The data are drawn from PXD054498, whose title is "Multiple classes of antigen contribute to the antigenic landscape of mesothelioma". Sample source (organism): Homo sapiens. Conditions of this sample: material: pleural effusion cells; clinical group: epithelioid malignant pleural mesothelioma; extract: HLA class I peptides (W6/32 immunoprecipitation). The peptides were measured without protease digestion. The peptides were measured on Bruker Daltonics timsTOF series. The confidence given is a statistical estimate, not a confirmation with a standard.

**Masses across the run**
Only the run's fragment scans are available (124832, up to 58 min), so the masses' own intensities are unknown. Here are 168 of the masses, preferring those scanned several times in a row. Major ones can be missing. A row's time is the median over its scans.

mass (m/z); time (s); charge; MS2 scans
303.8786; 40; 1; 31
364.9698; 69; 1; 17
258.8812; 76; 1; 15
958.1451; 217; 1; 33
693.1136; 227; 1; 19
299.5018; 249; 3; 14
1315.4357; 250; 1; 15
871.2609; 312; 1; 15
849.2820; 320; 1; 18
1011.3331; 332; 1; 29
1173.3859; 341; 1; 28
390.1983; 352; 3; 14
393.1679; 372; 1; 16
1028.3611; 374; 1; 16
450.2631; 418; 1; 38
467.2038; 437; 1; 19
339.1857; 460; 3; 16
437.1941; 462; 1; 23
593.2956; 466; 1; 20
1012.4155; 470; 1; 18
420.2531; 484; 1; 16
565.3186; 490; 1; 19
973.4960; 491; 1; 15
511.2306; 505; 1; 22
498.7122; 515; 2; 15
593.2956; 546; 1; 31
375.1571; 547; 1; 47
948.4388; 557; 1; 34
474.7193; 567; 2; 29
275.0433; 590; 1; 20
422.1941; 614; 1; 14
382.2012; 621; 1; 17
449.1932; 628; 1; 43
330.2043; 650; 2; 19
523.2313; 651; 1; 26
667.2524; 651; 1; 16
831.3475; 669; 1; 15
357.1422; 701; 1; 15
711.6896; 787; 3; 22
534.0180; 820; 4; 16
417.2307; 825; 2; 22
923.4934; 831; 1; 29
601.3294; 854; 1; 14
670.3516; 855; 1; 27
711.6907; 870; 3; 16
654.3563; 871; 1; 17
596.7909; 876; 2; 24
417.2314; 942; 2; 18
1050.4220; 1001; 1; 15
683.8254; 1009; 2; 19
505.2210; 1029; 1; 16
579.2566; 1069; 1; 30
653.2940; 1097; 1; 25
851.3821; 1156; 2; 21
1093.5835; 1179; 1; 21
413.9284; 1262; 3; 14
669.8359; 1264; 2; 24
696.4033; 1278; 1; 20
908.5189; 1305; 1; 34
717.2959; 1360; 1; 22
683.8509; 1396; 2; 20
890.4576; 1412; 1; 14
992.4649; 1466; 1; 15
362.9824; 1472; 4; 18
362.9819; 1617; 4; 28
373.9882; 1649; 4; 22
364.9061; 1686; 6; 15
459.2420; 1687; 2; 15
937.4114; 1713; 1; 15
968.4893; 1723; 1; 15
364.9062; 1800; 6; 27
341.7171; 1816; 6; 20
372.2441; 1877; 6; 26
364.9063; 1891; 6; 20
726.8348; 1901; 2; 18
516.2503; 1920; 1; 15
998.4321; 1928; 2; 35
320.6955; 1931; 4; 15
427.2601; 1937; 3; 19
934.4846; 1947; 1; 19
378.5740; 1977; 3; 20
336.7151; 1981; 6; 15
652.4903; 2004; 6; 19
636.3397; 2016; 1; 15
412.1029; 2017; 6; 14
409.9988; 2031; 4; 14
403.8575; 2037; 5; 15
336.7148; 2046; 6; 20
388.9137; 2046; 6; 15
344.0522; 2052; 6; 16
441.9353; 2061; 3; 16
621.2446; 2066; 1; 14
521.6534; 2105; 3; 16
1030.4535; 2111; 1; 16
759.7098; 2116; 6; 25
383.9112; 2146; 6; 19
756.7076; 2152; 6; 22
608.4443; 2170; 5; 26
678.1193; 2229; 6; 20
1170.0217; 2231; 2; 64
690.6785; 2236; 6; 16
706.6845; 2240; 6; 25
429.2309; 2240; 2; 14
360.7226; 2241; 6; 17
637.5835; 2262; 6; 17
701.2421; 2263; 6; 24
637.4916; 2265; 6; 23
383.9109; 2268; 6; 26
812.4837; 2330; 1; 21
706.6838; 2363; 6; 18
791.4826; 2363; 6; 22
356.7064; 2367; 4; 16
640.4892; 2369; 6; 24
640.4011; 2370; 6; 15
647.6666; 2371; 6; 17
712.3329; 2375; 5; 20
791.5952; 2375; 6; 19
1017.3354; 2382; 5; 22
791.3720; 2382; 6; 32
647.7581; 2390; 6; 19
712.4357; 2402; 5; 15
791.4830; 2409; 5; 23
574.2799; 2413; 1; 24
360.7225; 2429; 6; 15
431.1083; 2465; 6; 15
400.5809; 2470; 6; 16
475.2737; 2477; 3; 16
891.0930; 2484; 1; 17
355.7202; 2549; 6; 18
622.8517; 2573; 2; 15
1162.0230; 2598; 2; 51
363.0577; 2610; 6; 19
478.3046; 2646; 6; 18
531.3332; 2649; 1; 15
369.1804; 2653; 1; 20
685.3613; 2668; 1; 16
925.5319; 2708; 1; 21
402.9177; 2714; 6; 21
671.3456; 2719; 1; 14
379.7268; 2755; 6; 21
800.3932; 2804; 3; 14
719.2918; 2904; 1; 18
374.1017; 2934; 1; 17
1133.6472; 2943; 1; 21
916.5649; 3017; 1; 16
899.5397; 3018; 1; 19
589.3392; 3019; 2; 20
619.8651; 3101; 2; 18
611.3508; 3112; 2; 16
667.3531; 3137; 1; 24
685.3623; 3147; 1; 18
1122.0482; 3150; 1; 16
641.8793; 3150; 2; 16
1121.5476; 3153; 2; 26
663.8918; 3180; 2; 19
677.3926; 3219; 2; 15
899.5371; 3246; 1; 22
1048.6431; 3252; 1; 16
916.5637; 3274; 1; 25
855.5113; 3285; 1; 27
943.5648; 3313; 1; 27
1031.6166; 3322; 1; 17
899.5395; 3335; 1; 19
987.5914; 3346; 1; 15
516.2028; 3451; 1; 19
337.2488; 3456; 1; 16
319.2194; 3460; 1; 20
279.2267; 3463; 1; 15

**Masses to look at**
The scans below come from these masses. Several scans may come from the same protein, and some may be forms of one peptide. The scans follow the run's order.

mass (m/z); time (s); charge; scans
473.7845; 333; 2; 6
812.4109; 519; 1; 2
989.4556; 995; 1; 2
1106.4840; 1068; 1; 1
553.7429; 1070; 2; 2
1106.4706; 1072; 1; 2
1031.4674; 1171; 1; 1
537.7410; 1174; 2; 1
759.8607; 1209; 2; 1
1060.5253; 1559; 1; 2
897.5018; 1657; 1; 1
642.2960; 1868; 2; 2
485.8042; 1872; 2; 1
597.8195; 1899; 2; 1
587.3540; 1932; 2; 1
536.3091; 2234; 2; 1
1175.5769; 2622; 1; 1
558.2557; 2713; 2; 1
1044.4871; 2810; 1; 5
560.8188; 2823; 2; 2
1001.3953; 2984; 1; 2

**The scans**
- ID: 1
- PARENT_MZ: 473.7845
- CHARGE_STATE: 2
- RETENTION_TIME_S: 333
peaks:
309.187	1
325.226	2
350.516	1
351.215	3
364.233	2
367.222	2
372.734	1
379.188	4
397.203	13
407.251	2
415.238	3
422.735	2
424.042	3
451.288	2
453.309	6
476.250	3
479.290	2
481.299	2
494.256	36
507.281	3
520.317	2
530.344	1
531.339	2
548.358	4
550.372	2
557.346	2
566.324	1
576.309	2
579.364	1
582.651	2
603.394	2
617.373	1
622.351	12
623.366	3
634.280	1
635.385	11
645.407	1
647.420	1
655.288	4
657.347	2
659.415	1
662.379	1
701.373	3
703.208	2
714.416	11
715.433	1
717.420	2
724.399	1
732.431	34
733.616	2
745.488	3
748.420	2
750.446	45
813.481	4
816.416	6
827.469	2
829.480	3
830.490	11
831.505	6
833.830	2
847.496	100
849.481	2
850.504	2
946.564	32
Best candidate: VPKKPPPSP [confident, 99%]
Source protein: Protein OS-9 (OS9, Q13438)
Peak annotations:
  325.226 b3
  364.233 b7-NH3 2+
  372.734 b7 2+
  379.188 y4-H2O
  397.203 y4
  407.251 b8-H2O 2+
  415.238 y8-H2O 2+
  453.309 b4
  476.250 y5-H2O
  494.256 y5
  548.358 int PKKPP
  550.372 b5
  622.351 y6
  645.407 int PKKPPP
  647.420 b6
  732.431 y7-H2O
  750.446 y7
  813.481 b8-H2O
  829.480 y8-H2O
  831.505 b8
  847.496 y8
  946.564 parent

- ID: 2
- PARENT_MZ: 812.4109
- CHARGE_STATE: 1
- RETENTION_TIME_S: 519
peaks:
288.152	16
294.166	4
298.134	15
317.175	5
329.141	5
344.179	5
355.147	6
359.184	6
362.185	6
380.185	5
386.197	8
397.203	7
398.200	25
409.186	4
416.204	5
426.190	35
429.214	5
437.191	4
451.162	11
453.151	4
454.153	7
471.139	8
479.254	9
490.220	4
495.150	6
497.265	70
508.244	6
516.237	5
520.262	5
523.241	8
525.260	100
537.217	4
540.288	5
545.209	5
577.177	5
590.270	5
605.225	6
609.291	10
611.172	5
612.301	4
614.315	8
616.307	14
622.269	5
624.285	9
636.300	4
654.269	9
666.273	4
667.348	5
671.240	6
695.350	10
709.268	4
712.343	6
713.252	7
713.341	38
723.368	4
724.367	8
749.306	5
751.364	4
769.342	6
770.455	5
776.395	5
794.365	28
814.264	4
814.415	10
Best candidate: VPAEGAPTA [confident, 99%]
Source protein: RNA polymerase II subunit A C-terminal domain phosphatase (CTDP1, Q9Y5B0)
Peak annotations:
  288.152 y3
  298.134 int PAE
  329.141 int AEGA
  359.184 y4
  397.203 b4
  398.200 y5-H2O
  416.204 y5
  426.190 int PAEGA
  497.265 a6
  523.241 int PAEGAP
  525.260 b6
  616.307 y7
  695.350 y8-H2O
  713.341 y8
  723.368 b8
  794.365 parent-H2O

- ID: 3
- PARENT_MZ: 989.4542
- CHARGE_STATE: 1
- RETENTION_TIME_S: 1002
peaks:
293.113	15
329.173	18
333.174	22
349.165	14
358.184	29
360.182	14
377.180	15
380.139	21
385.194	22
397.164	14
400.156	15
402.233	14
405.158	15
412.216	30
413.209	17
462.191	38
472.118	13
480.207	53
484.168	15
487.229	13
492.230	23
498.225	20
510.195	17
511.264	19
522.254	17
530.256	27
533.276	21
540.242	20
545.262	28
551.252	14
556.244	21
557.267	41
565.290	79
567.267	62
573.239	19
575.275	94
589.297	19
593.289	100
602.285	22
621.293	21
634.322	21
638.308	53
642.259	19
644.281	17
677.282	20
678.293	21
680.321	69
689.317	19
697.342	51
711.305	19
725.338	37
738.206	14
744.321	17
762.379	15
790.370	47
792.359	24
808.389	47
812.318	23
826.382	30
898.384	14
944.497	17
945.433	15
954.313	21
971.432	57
Best candidate: YTSAGISQY [confident, 98%]
Source protein: Putative high affinity immunoglobulin gamma Fc receptor IB (FCGR1BP, Q92637)
Peak annotations:
  329.173 int ISQ
  397.164 y3
  462.191 b5-H2O
  480.207 b5
  492.230 y4-H2O
  565.290 a6
  567.267 y5
  575.275 b6-H2O
  593.289 b6
  621.293 y6-NH3
  638.308 y6
  680.321 b7
  725.338 y7
  790.370 b8-H2O
  808.389 b8
  826.382 y8
  971.432 parent-H2O

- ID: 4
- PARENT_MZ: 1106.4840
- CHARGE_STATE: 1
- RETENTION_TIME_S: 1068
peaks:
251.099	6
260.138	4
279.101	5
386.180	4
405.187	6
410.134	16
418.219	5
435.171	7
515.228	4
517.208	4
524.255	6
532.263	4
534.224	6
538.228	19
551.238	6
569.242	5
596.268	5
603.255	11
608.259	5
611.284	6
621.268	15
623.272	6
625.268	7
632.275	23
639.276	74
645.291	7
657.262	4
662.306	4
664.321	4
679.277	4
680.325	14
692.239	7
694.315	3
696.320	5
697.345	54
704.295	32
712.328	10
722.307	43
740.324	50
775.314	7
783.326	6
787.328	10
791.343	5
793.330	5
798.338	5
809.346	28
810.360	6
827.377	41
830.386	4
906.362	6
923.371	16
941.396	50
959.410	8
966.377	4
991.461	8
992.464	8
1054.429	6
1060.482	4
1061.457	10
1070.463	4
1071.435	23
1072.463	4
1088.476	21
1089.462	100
Best candidate: DYMKTTSNF [confident, 99%]
Source protein: Ribosome quality control complex subunit NEMF (NEMF, O60524)
Peak annotations:
  251.099 a2
  260.138 int MK
  410.134 b3
  524.255 int YMKT
  538.228 b4
  551.238 y5-H2O
  611.284 a5
  621.268 b5-H2O
  639.276 b5
  680.325 y6-NH3
  697.345 y6
  712.328 a6
  722.307 b6-H2O
  740.324 b6
  809.346 b7-H2O
  810.360 b7-H2O isotope
  941.396 b8
  991.461 y8
  992.464 y8 isotope
  1088.476 parent-H2O
  1089.462 parent-NH3

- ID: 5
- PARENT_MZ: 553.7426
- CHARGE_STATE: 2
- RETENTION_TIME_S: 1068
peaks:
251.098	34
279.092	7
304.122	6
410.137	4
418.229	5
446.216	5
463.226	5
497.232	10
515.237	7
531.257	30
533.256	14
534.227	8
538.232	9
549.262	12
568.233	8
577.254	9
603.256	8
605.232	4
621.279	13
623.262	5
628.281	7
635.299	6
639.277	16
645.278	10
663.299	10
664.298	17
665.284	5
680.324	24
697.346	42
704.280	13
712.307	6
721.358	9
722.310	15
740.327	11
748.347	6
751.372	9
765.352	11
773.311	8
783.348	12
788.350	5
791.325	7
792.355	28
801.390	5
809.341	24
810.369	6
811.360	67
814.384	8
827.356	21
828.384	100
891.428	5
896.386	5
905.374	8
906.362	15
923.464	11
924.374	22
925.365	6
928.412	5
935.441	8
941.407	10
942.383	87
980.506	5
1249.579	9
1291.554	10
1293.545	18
The same neutral mass as scan 4, at another charge and at about the same time. Recurring here: scan 4's b3, b4, b5, b6, b8 and y6.
Best candidate: DYMKTTSNF [confident, 99%]
Source protein: Ribosome quality control complex subunit NEMF (NEMF, O60524)
Peak annotations:
  251.098 a2
  279.092 b2
  410.137 b3
  418.229 int KTTS
  538.232 b4
  621.279 b5-H2O
  639.277 b5
  680.324 y6-NH3
  697.346 y6
  722.310 b6-H2O
  740.327 b6
  809.341 b7-H2O
  810.369 y7-H2O
  811.360 y7-NH3
  827.356 b7
  828.384 y7
  924.374 b8-NH3
  925.365 b8-NH3 isotope
  941.407 b8

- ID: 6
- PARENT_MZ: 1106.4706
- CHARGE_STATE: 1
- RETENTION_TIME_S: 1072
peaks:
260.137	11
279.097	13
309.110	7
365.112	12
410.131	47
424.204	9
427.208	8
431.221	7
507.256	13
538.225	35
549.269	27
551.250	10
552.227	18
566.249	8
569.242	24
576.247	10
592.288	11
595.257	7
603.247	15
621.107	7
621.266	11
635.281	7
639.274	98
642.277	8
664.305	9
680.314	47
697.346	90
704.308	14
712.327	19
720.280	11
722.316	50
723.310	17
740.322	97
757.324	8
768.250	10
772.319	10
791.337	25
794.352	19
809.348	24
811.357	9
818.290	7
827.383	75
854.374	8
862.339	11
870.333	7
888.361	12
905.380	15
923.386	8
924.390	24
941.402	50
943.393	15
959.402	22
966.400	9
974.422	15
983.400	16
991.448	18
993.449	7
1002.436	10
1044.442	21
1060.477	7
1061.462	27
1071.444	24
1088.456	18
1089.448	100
The same neutral mass as scan 5, in a different charge state and at about the same time. Recurring here: scan 5's b2, b3, b4, b5, b6, b8 and y6.
Best candidate: DYMKTTSNF [confident, 99%]
Source protein: Ribosome quality control complex subunit NEMF (NEMF, O60524)
Peak annotations:
  260.137 int MK
  279.097 b2
  410.131 b3
  538.225 b4
  551.250 y5-H2O
  552.227 y5-NH3
  569.242 y5
  621.266 b5-H2O
  639.274 b5
  680.314 y6-NH3
  697.346 y6
  712.327 a6
  722.316 b6-H2O
  723.310 b6-NH3
  740.322 b6
  809.348 b7-H2O
  811.357 y7-NH3
  827.383 b7
  923.386 b8-H2O
  924.390 b8-NH3
  941.402 b8
  974.422 y8-NH3
  991.448 y8
  1088.456 parent-H2O
  1089.448 parent-NH3

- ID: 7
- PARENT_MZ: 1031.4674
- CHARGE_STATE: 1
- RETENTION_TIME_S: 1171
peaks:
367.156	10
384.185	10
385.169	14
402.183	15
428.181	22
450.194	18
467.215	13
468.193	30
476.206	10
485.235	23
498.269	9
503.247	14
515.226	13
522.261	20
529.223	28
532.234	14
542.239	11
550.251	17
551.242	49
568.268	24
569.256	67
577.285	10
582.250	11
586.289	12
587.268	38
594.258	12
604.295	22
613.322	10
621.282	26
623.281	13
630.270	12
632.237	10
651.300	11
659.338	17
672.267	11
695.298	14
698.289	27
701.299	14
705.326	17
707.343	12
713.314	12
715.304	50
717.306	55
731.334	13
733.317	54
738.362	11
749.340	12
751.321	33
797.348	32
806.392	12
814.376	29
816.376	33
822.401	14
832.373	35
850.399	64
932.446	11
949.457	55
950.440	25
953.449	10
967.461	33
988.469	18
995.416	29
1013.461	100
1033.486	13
Best candidate: QTATTTM(ox)VY [confident, 99%]
Source protein: Transcriptional regulator QRICH1 (QRICH1, Q2TAL8)
Peak annotations:
  384.185 b4-H2O
  385.169 b4-NH3
  402.183 b4
  428.181 y3
  485.235 b5-H2O
  503.247 b5
  529.223 y4
  586.289 b6-H2O
  587.268 b6-NH3
  604.295 b6
  630.270 y5
  713.314 y6-H2O
  731.334 y6
  733.317 b7-H2O
  738.362 y7-CH4SO
  751.321 b7
  822.401 a8
  832.373 b8-H2O
  850.399 b8
  967.461 parent-CH4SO
  1013.461 parent-H2O

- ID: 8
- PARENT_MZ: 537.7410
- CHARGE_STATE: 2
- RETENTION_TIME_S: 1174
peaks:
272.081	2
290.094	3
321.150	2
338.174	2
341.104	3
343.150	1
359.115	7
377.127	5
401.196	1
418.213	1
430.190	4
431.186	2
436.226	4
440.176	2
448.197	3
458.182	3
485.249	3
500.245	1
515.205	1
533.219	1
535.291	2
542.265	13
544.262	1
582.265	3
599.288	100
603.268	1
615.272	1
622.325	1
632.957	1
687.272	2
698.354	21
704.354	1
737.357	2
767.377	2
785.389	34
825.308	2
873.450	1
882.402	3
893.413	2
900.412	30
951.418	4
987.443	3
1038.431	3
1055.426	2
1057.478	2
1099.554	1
Best candidate: SSDSVGGFRY [confident, 99%]
Source protein: Clathrin interactor 1 (CLINT1, Q14677)
Peak annotations:
  272.081 b3-H2O
  290.094 b3
  321.150 y2-NH3
  338.174 y2
  359.115 b4-H2O
  377.127 b4
  418.213 int GGFR
  458.182 b5-H2O
  485.249 y3
  515.205 b6-H2O
  533.219 b6
  542.265 y4
  582.265 y5-NH3
  599.288 y5
  698.354 y6
  767.377 y7-H2O
  785.389 y7
  882.402 y8-H2O
  893.413 b9
  900.412 y8
  987.443 y9

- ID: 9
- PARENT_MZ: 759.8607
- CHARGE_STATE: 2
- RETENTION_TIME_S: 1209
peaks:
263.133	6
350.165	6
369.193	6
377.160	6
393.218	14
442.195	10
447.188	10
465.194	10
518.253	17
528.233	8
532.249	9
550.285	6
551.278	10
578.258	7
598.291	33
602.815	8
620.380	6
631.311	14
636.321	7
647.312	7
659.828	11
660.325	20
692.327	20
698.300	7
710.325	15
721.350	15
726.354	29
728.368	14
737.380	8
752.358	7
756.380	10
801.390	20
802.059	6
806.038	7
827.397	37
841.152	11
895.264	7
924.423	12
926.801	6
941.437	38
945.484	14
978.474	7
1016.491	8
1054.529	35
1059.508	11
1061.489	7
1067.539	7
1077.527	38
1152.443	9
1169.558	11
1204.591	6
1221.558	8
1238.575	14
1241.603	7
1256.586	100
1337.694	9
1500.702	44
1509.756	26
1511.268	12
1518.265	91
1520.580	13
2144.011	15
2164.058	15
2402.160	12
Best candidate: VYSDLNTQRPYY [confident, 99%]
Source protein: TYRO protein tyrosine kinase-binding protein (TYROBP, O43914)
Peak annotations:
  263.133 b2
  350.165 b3
  442.195 y3
  447.188 b4-H2O
  465.194 b4
  598.291 y4
  660.325 b11-H2O 2+
  692.327 b6
  710.325 y11 2+
  726.354 y5
  827.397 y6
  924.423 y7-NH3
  941.437 y7
  1054.529 y8
  1059.508 b9-H2O
  1077.527 b9
  1169.558 y9
  1238.575 y10-H2O
  1256.586 y10

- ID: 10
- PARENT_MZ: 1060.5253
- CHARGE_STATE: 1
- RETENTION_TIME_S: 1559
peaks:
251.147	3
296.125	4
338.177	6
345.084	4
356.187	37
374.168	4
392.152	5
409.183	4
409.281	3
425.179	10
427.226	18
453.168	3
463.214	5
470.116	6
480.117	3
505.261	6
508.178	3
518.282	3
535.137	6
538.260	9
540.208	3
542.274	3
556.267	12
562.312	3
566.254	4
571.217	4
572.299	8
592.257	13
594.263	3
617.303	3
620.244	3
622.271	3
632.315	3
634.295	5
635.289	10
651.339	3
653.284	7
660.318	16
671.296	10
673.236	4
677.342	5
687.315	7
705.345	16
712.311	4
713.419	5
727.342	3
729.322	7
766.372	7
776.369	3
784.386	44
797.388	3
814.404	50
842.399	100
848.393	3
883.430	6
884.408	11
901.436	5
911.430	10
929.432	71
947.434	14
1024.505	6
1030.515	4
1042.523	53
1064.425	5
Best candidate: LYLDEAHSI [tentative, 50%] / LYIDEAHSI [tentative, 50%]
Leucine and isoleucine cannot be told apart here.
Source protein: Serine palmitoyltransferase 2 (SPTLC2, O15270) (or a close relative)
Peak annotations under the best match:
  338.177 y3-H2O
  356.187 y3
  425.179 int EAHS
  427.226 y4
  453.168 int DEAH
  505.261 b4
  538.260 y5-H2O
  556.267 y5
  634.295 b5
  653.284 y6-H2O
  671.296 y6
  677.342 a6
  687.315 b6-H2O
  705.345 b6
  766.372 y7-H2O
  784.386 y7
  814.404 a7
  842.399 b7
  901.436 a8
  911.430 b8-H2O
  929.432 b8
  947.434 y8
  1042.523 parent-H2O

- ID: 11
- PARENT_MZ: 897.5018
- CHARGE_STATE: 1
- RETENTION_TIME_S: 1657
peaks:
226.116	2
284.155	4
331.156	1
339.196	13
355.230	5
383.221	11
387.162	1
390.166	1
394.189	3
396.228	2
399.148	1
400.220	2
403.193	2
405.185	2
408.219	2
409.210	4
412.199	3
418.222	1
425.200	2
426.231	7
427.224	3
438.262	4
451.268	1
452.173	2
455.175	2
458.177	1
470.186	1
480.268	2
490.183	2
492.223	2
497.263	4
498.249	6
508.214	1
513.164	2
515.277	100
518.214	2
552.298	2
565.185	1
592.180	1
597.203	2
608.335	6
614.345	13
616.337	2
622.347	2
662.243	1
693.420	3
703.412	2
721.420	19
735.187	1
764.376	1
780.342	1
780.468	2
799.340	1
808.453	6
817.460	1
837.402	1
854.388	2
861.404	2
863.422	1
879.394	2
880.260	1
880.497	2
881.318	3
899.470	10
Best candidate: SPVVPQISA [confident, 99%]
Source protein: Nuclear pore complex protein Nup93 (NUP93, Q8N1F7)
Peak annotations:
  226.116 int PQ
  284.155 b3
  339.196 int PQI
  355.230 a4
  383.221 b4
  400.220 y4-H2O
  418.222 y4
  426.231 int PQIS
  438.262 int VPQI
  480.268 b5
  497.263 y5-H2O
  498.249 y5-NH3
  515.277 y5
  608.335 b6
  614.345 y6
  693.420 a7
  703.412 b7-H2O
  721.420 b7
  808.453 b8
  880.497 parent-NH3

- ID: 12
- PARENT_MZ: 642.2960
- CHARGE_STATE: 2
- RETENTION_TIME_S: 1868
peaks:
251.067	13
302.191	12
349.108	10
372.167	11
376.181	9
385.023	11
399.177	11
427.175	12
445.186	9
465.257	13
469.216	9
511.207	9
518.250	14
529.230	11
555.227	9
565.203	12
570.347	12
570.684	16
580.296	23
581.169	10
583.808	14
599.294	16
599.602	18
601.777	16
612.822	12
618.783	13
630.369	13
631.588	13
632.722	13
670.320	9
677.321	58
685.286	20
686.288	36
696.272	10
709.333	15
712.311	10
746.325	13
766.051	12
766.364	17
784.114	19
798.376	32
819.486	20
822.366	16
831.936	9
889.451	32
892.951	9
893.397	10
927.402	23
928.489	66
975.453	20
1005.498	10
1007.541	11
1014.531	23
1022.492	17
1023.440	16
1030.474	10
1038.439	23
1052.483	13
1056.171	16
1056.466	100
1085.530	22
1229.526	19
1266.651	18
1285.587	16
Best candidate: NLEELSEMRY [fairly confident, 95%]
Source protein: Protein OS-9 (OS9, Q13438)
Peak annotations:
  372.167 int LEE
  469.216 y3
  599.294 b5
  685.286 y5
  798.376 y6
  927.402 y7
  1038.439 y8-H2O
  1056.466 y8

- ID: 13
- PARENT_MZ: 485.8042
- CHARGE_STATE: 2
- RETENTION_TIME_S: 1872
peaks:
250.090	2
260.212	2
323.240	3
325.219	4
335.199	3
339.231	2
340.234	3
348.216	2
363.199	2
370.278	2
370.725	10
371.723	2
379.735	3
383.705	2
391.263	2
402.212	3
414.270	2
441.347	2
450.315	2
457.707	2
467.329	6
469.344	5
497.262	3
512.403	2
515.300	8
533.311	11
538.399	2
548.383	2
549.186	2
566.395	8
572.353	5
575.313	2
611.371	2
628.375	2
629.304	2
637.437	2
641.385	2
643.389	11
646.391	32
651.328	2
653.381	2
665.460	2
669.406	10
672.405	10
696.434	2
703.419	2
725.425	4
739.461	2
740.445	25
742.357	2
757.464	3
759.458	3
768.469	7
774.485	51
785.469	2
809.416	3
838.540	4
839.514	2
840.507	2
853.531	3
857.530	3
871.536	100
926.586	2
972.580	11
Best candidate: VPKLKVCAL [confident, 99%]
Source protein: Large ribosomal subunit protein eL18 (RPL18, Q07020)
Peak annotations:
  325.219 b3
  339.231 int PKL
  370.278 int KLK
  402.212 int KVCA
  467.329 int PKLK
  469.344 int KLKV
  533.311 y5
  538.399 a5
  548.383 b5-H2O
  566.395 b5
  646.391 y6
  665.460 b6
  669.406 int PKLKVC
  757.464 y7-NH3
  768.469 b7
  774.485 y7
  839.514 b8
  840.507 b8 isotope
  871.536 y8

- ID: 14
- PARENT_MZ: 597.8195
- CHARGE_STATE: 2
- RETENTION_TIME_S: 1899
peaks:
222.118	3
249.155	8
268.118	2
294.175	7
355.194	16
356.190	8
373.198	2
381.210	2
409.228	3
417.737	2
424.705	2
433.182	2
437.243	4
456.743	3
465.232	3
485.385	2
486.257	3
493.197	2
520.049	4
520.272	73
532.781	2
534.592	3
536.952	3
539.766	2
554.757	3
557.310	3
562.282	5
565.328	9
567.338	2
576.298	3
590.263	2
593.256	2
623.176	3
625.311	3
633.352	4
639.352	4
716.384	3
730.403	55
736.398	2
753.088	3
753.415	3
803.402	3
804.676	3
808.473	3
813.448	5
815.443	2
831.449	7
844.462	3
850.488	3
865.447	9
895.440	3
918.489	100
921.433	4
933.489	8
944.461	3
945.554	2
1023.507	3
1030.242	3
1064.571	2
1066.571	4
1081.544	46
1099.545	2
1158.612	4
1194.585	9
Best candidate: IYSTPLPEKF [confident, 99%]
Source protein: Krueppel-like factor 3 (KLF3, P57682)
Peak annotations:
  249.155 a2
  294.175 y2
  355.194 int PEK
  465.232 b4
  520.272 y4
  562.282 b5
  565.328 int PLPEK
  633.352 y5
  730.403 y6
  813.448 y7-H2O
  831.449 y7
  918.489 y8
  1081.544 y9

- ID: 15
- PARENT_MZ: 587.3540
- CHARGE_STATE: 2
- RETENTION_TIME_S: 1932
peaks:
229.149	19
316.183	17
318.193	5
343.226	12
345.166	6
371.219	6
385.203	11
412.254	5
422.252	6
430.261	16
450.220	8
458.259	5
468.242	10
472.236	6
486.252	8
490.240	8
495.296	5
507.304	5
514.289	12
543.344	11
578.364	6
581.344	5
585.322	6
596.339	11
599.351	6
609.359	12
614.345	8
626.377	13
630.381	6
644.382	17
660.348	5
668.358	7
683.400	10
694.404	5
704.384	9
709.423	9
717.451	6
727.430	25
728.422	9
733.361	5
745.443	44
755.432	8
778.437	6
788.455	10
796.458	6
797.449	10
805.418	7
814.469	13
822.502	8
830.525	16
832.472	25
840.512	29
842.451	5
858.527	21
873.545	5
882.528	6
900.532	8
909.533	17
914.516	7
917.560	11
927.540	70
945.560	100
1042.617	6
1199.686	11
Best candidate: IKTISTTISPL [confident, 98%]
Source protein: Arachidonate 5-lipoxygenase-activating protein (ALOX5AP, P20292)
Peak annotations:
  229.149 y2
  316.183 y3
  343.226 b3
  430.261 int KTIS
  543.344 b5
  578.364 parent-H2O 2+
  626.377 b6-H2O
  644.382 b6
  717.451 a7
  727.430 b7-H2O
  728.422 b7-NH3
  745.443 b7
  830.525 a8
  840.512 b8-H2O
  858.527 b8
  914.516 y9-H2O
  917.560 a9
  927.540 b9-H2O
  945.560 b9
  1042.617 b10

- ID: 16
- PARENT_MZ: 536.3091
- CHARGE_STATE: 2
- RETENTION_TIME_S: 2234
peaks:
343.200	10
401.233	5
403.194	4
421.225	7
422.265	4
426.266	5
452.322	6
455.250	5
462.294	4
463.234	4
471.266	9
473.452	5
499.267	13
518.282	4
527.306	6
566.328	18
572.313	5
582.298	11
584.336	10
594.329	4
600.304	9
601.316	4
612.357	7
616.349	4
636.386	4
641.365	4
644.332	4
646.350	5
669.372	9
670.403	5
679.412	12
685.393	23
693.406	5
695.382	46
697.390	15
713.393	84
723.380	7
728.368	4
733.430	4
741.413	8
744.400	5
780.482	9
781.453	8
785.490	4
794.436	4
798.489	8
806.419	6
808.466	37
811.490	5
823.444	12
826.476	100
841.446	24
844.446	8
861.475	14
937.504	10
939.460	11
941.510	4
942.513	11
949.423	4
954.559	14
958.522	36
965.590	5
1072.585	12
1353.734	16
Best candidate: LPKSWTIQV [confident, 99%]
Source protein: Transmembrane protease serine 3 (TMPRSS3, P57727)
Peak annotations:
  343.200 int TIQ
  426.266 b4
  499.267 int PKSW
  527.306 parent-H2O 2+
  594.329 b5-H2O
  600.304 int PKSWT
  601.316 int PKSWT isotope
  646.350 y5
  685.393 a6
  695.382 b6-H2O
  713.393 b6
  798.489 a7
  808.466 b7-H2O
  826.476 b7
  844.446 y7-NH3
  861.475 y7
  937.504 b8-NH3
  941.510 y8-NH3
  958.522 y8

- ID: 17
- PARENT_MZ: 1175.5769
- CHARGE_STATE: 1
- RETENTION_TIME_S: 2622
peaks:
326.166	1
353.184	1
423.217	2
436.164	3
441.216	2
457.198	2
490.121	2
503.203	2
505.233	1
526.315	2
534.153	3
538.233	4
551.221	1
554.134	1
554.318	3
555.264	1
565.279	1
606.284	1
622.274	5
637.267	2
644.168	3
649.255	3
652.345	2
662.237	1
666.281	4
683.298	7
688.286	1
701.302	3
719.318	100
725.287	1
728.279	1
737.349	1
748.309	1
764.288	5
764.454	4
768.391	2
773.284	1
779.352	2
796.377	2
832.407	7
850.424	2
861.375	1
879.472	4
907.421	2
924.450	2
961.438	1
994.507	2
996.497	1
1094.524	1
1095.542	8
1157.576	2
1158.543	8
Best candidate: LTELPPLDDY [confident, 99%]
Source protein: Mothers against decapentaplegic homolog 2 (SMAD2, Q15796)
Peak annotations:
  326.166 int PLD
  423.217 int PPLD
  526.315 a5
  554.318 b5
  622.274 y5
  701.302 y6-H2O
  719.318 y6
  764.454 b7
  832.407 y7
  879.472 b8
  961.438 y8
  994.507 b9
  1157.576 parent-H2O
  1158.543 parent-NH3

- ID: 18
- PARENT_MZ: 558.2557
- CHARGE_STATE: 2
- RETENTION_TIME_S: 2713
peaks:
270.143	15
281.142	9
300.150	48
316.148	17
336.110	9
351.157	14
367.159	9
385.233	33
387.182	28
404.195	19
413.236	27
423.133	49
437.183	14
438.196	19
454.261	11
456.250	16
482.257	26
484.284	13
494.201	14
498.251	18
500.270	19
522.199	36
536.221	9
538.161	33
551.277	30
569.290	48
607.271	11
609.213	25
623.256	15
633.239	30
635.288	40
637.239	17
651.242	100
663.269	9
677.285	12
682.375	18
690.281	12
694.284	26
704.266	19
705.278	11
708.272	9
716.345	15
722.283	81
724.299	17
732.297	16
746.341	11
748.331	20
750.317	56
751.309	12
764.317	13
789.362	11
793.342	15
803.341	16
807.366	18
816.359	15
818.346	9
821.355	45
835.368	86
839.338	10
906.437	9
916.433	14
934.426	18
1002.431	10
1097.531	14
Best candidate: PYACTDLAVY [fairly confident, 90%]
Source protein: Mitochondrial carrier protein SCaMC-3L (SLC25A41, Q8N5S1)
Peak annotations:
  281.142 y2
  536.221 b5
  633.239 b6-H2O
  651.242 b6
  746.341 b7-H2O
  764.317 b7
  807.366 a8
  835.368 b8
  906.437 a9
  916.433 b9-H2O
  934.426 b9

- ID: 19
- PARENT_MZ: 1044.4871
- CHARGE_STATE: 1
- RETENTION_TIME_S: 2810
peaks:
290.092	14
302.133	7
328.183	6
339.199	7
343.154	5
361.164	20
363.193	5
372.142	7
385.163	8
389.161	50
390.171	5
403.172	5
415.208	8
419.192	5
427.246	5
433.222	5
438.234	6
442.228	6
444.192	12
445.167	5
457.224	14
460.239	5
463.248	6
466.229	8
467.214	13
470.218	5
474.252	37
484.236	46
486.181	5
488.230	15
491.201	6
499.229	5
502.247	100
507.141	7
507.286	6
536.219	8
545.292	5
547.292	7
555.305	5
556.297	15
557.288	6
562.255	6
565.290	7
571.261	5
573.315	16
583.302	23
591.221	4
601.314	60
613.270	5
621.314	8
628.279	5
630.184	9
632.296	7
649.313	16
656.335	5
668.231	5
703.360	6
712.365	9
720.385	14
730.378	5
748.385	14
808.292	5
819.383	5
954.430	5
Best candidate: SSDVLVFDY [confident, 99%]
Source protein: Histone-binding protein RBBP4 (RBBP4, Q09028) (or a close relative)
Peak annotations:
  290.092 b3
  302.133 int SDV
  328.183 int DVL
  361.164 a4
  389.161 b4
  390.171 b4 isotope
  427.246 int DVLV
  444.192 y3
  474.252 a5
  484.236 b5-H2O
  502.247 b5
  573.315 a6
  583.302 b6-H2O
  601.314 b6
  656.335 y5
  720.385 a7
  730.378 b7-H2O
  748.385 b7

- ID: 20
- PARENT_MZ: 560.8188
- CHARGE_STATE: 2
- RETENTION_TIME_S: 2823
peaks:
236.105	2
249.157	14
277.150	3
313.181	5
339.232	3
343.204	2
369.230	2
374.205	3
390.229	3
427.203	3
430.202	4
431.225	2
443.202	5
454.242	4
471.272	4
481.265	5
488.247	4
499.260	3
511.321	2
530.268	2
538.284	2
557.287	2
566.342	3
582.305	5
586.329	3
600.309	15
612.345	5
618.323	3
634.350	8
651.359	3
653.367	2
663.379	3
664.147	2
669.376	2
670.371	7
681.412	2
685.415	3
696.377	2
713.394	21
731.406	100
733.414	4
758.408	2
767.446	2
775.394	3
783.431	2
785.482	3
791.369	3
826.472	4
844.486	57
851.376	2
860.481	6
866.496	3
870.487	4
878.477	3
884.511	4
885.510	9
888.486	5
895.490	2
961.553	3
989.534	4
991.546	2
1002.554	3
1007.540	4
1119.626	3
Best candidate: LYLPKSWTI [confident, 99%]
Source protein: Transmembrane protease serine 3 (TMPRSS3, P57727)
Peak annotations:
  249.157 a2
  277.150 b2
  313.181 int PKS
  339.232 int LPK
  343.204 b6-NH3 2+
  374.205 int YLP
  390.229 b3
  488.247 y4-H2O
  499.260 int PKSW
  600.309 int PKSWT
  634.350 y5
  713.394 y6-H2O
  731.406 y6
  826.472 y7-H2O
  844.486 y7
  860.481 a7
  870.487 b7-H2O
  888.486 b7
  989.534 b8
  1007.540 y8

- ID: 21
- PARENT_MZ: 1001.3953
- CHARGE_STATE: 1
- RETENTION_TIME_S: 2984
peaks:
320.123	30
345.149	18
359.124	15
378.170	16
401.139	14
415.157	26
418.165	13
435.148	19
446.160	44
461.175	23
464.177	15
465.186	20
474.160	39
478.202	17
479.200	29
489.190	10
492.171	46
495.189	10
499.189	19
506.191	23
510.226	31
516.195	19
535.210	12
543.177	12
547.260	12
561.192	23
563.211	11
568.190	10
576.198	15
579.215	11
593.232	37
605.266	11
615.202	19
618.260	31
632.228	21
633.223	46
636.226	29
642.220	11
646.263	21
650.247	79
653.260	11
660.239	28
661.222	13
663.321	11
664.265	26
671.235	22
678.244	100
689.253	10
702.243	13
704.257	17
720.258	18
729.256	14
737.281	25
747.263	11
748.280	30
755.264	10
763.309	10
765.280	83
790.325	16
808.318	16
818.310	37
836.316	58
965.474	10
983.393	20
Best candidate: GDFGDWSAF [confident, 99%]
Source protein: Clathrin interactor 1 (CLINT1, Q14677)
Peak annotations:
  320.123 b3
  345.149 int WSA
  435.148 int DFGD
  446.160 int GDWS
  464.177 a5
  474.160 b5-H2O
  492.171 b5
  510.226 y4
  650.247 a6
  660.239 b6-H2O
  664.265 y6-H2O
  678.244 b6
  737.281 a7
  747.263 b7-H2O
  765.280 b7
  808.318 a8
  818.310 b8-H2O
  836.316 b8
  983.393 parent-H2O

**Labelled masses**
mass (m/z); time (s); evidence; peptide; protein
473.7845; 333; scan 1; VPKKPPPSP; OS9
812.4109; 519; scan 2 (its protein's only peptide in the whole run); VPAEGAPTA; CTDP1 (rests on one peptide)
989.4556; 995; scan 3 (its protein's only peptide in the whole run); YTSAGISQY; FCGR1BP (rests on one peptide)
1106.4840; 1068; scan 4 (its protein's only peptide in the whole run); DYMKTTSNF; NEMF (rests on one peptide)
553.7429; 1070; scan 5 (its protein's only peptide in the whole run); DYMKTTSNF; NEMF (rests on one peptide)
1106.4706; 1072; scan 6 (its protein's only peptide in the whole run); DYMKTTSNF; NEMF (rests on one peptide)
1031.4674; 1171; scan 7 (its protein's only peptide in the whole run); QTATTTM(ox)VY; QRICH1 (rests on one peptide)
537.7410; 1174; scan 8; SSDSVGGFRY; CLINT1
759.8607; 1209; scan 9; VYSDLNTQRPYY; TYROBP
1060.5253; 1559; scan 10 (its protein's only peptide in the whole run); LYLDEAHSI (I or L uncertain); SPTLC2 (or a close relative) (rests on one peptide)
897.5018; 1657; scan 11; SPVVPQISA; NUP93
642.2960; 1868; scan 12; NLEELSEMRY; OS9
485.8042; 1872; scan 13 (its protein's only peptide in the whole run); VPKLKVCAL; RPL18 (rests on one peptide)
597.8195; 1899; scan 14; IYSTPLPEKF; KLF3
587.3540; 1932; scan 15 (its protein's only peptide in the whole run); IKTISTTISPL; ALOX5AP (rests on one peptide)
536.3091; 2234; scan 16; LPKSWTIQV; TMPRSS3
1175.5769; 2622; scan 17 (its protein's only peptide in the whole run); LTELPPLDDY; SMAD2 (rests on one peptide)
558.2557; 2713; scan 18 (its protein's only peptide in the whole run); PYACTDLAVY; SLC25A41 (rests on one peptide)
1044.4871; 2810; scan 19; SSDVLVFDY; RBBP4 (or a close relative)
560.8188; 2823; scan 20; LYLPKSWTI; TMPRSS3
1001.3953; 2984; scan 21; GDFGDWSAF; CLINT1

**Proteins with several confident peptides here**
- Scans 1 and 12: 2 peptides of Protein OS-9 (OS9, Q13438). These scans cover residues 32-41 and 522-530 of its 667 residues.
- Scans 8 and 21: 2 peptides of Clathrin interactor 1 (CLINT1, Q14677). These scans cover residues 163-172 and 370-378 of its 625 residues.
- Scans 16 and 20: 2 peptides of Transmembrane protease serine 3 (TMPRSS3, P57727). These scans cover residues 262-272 of its 454 residues.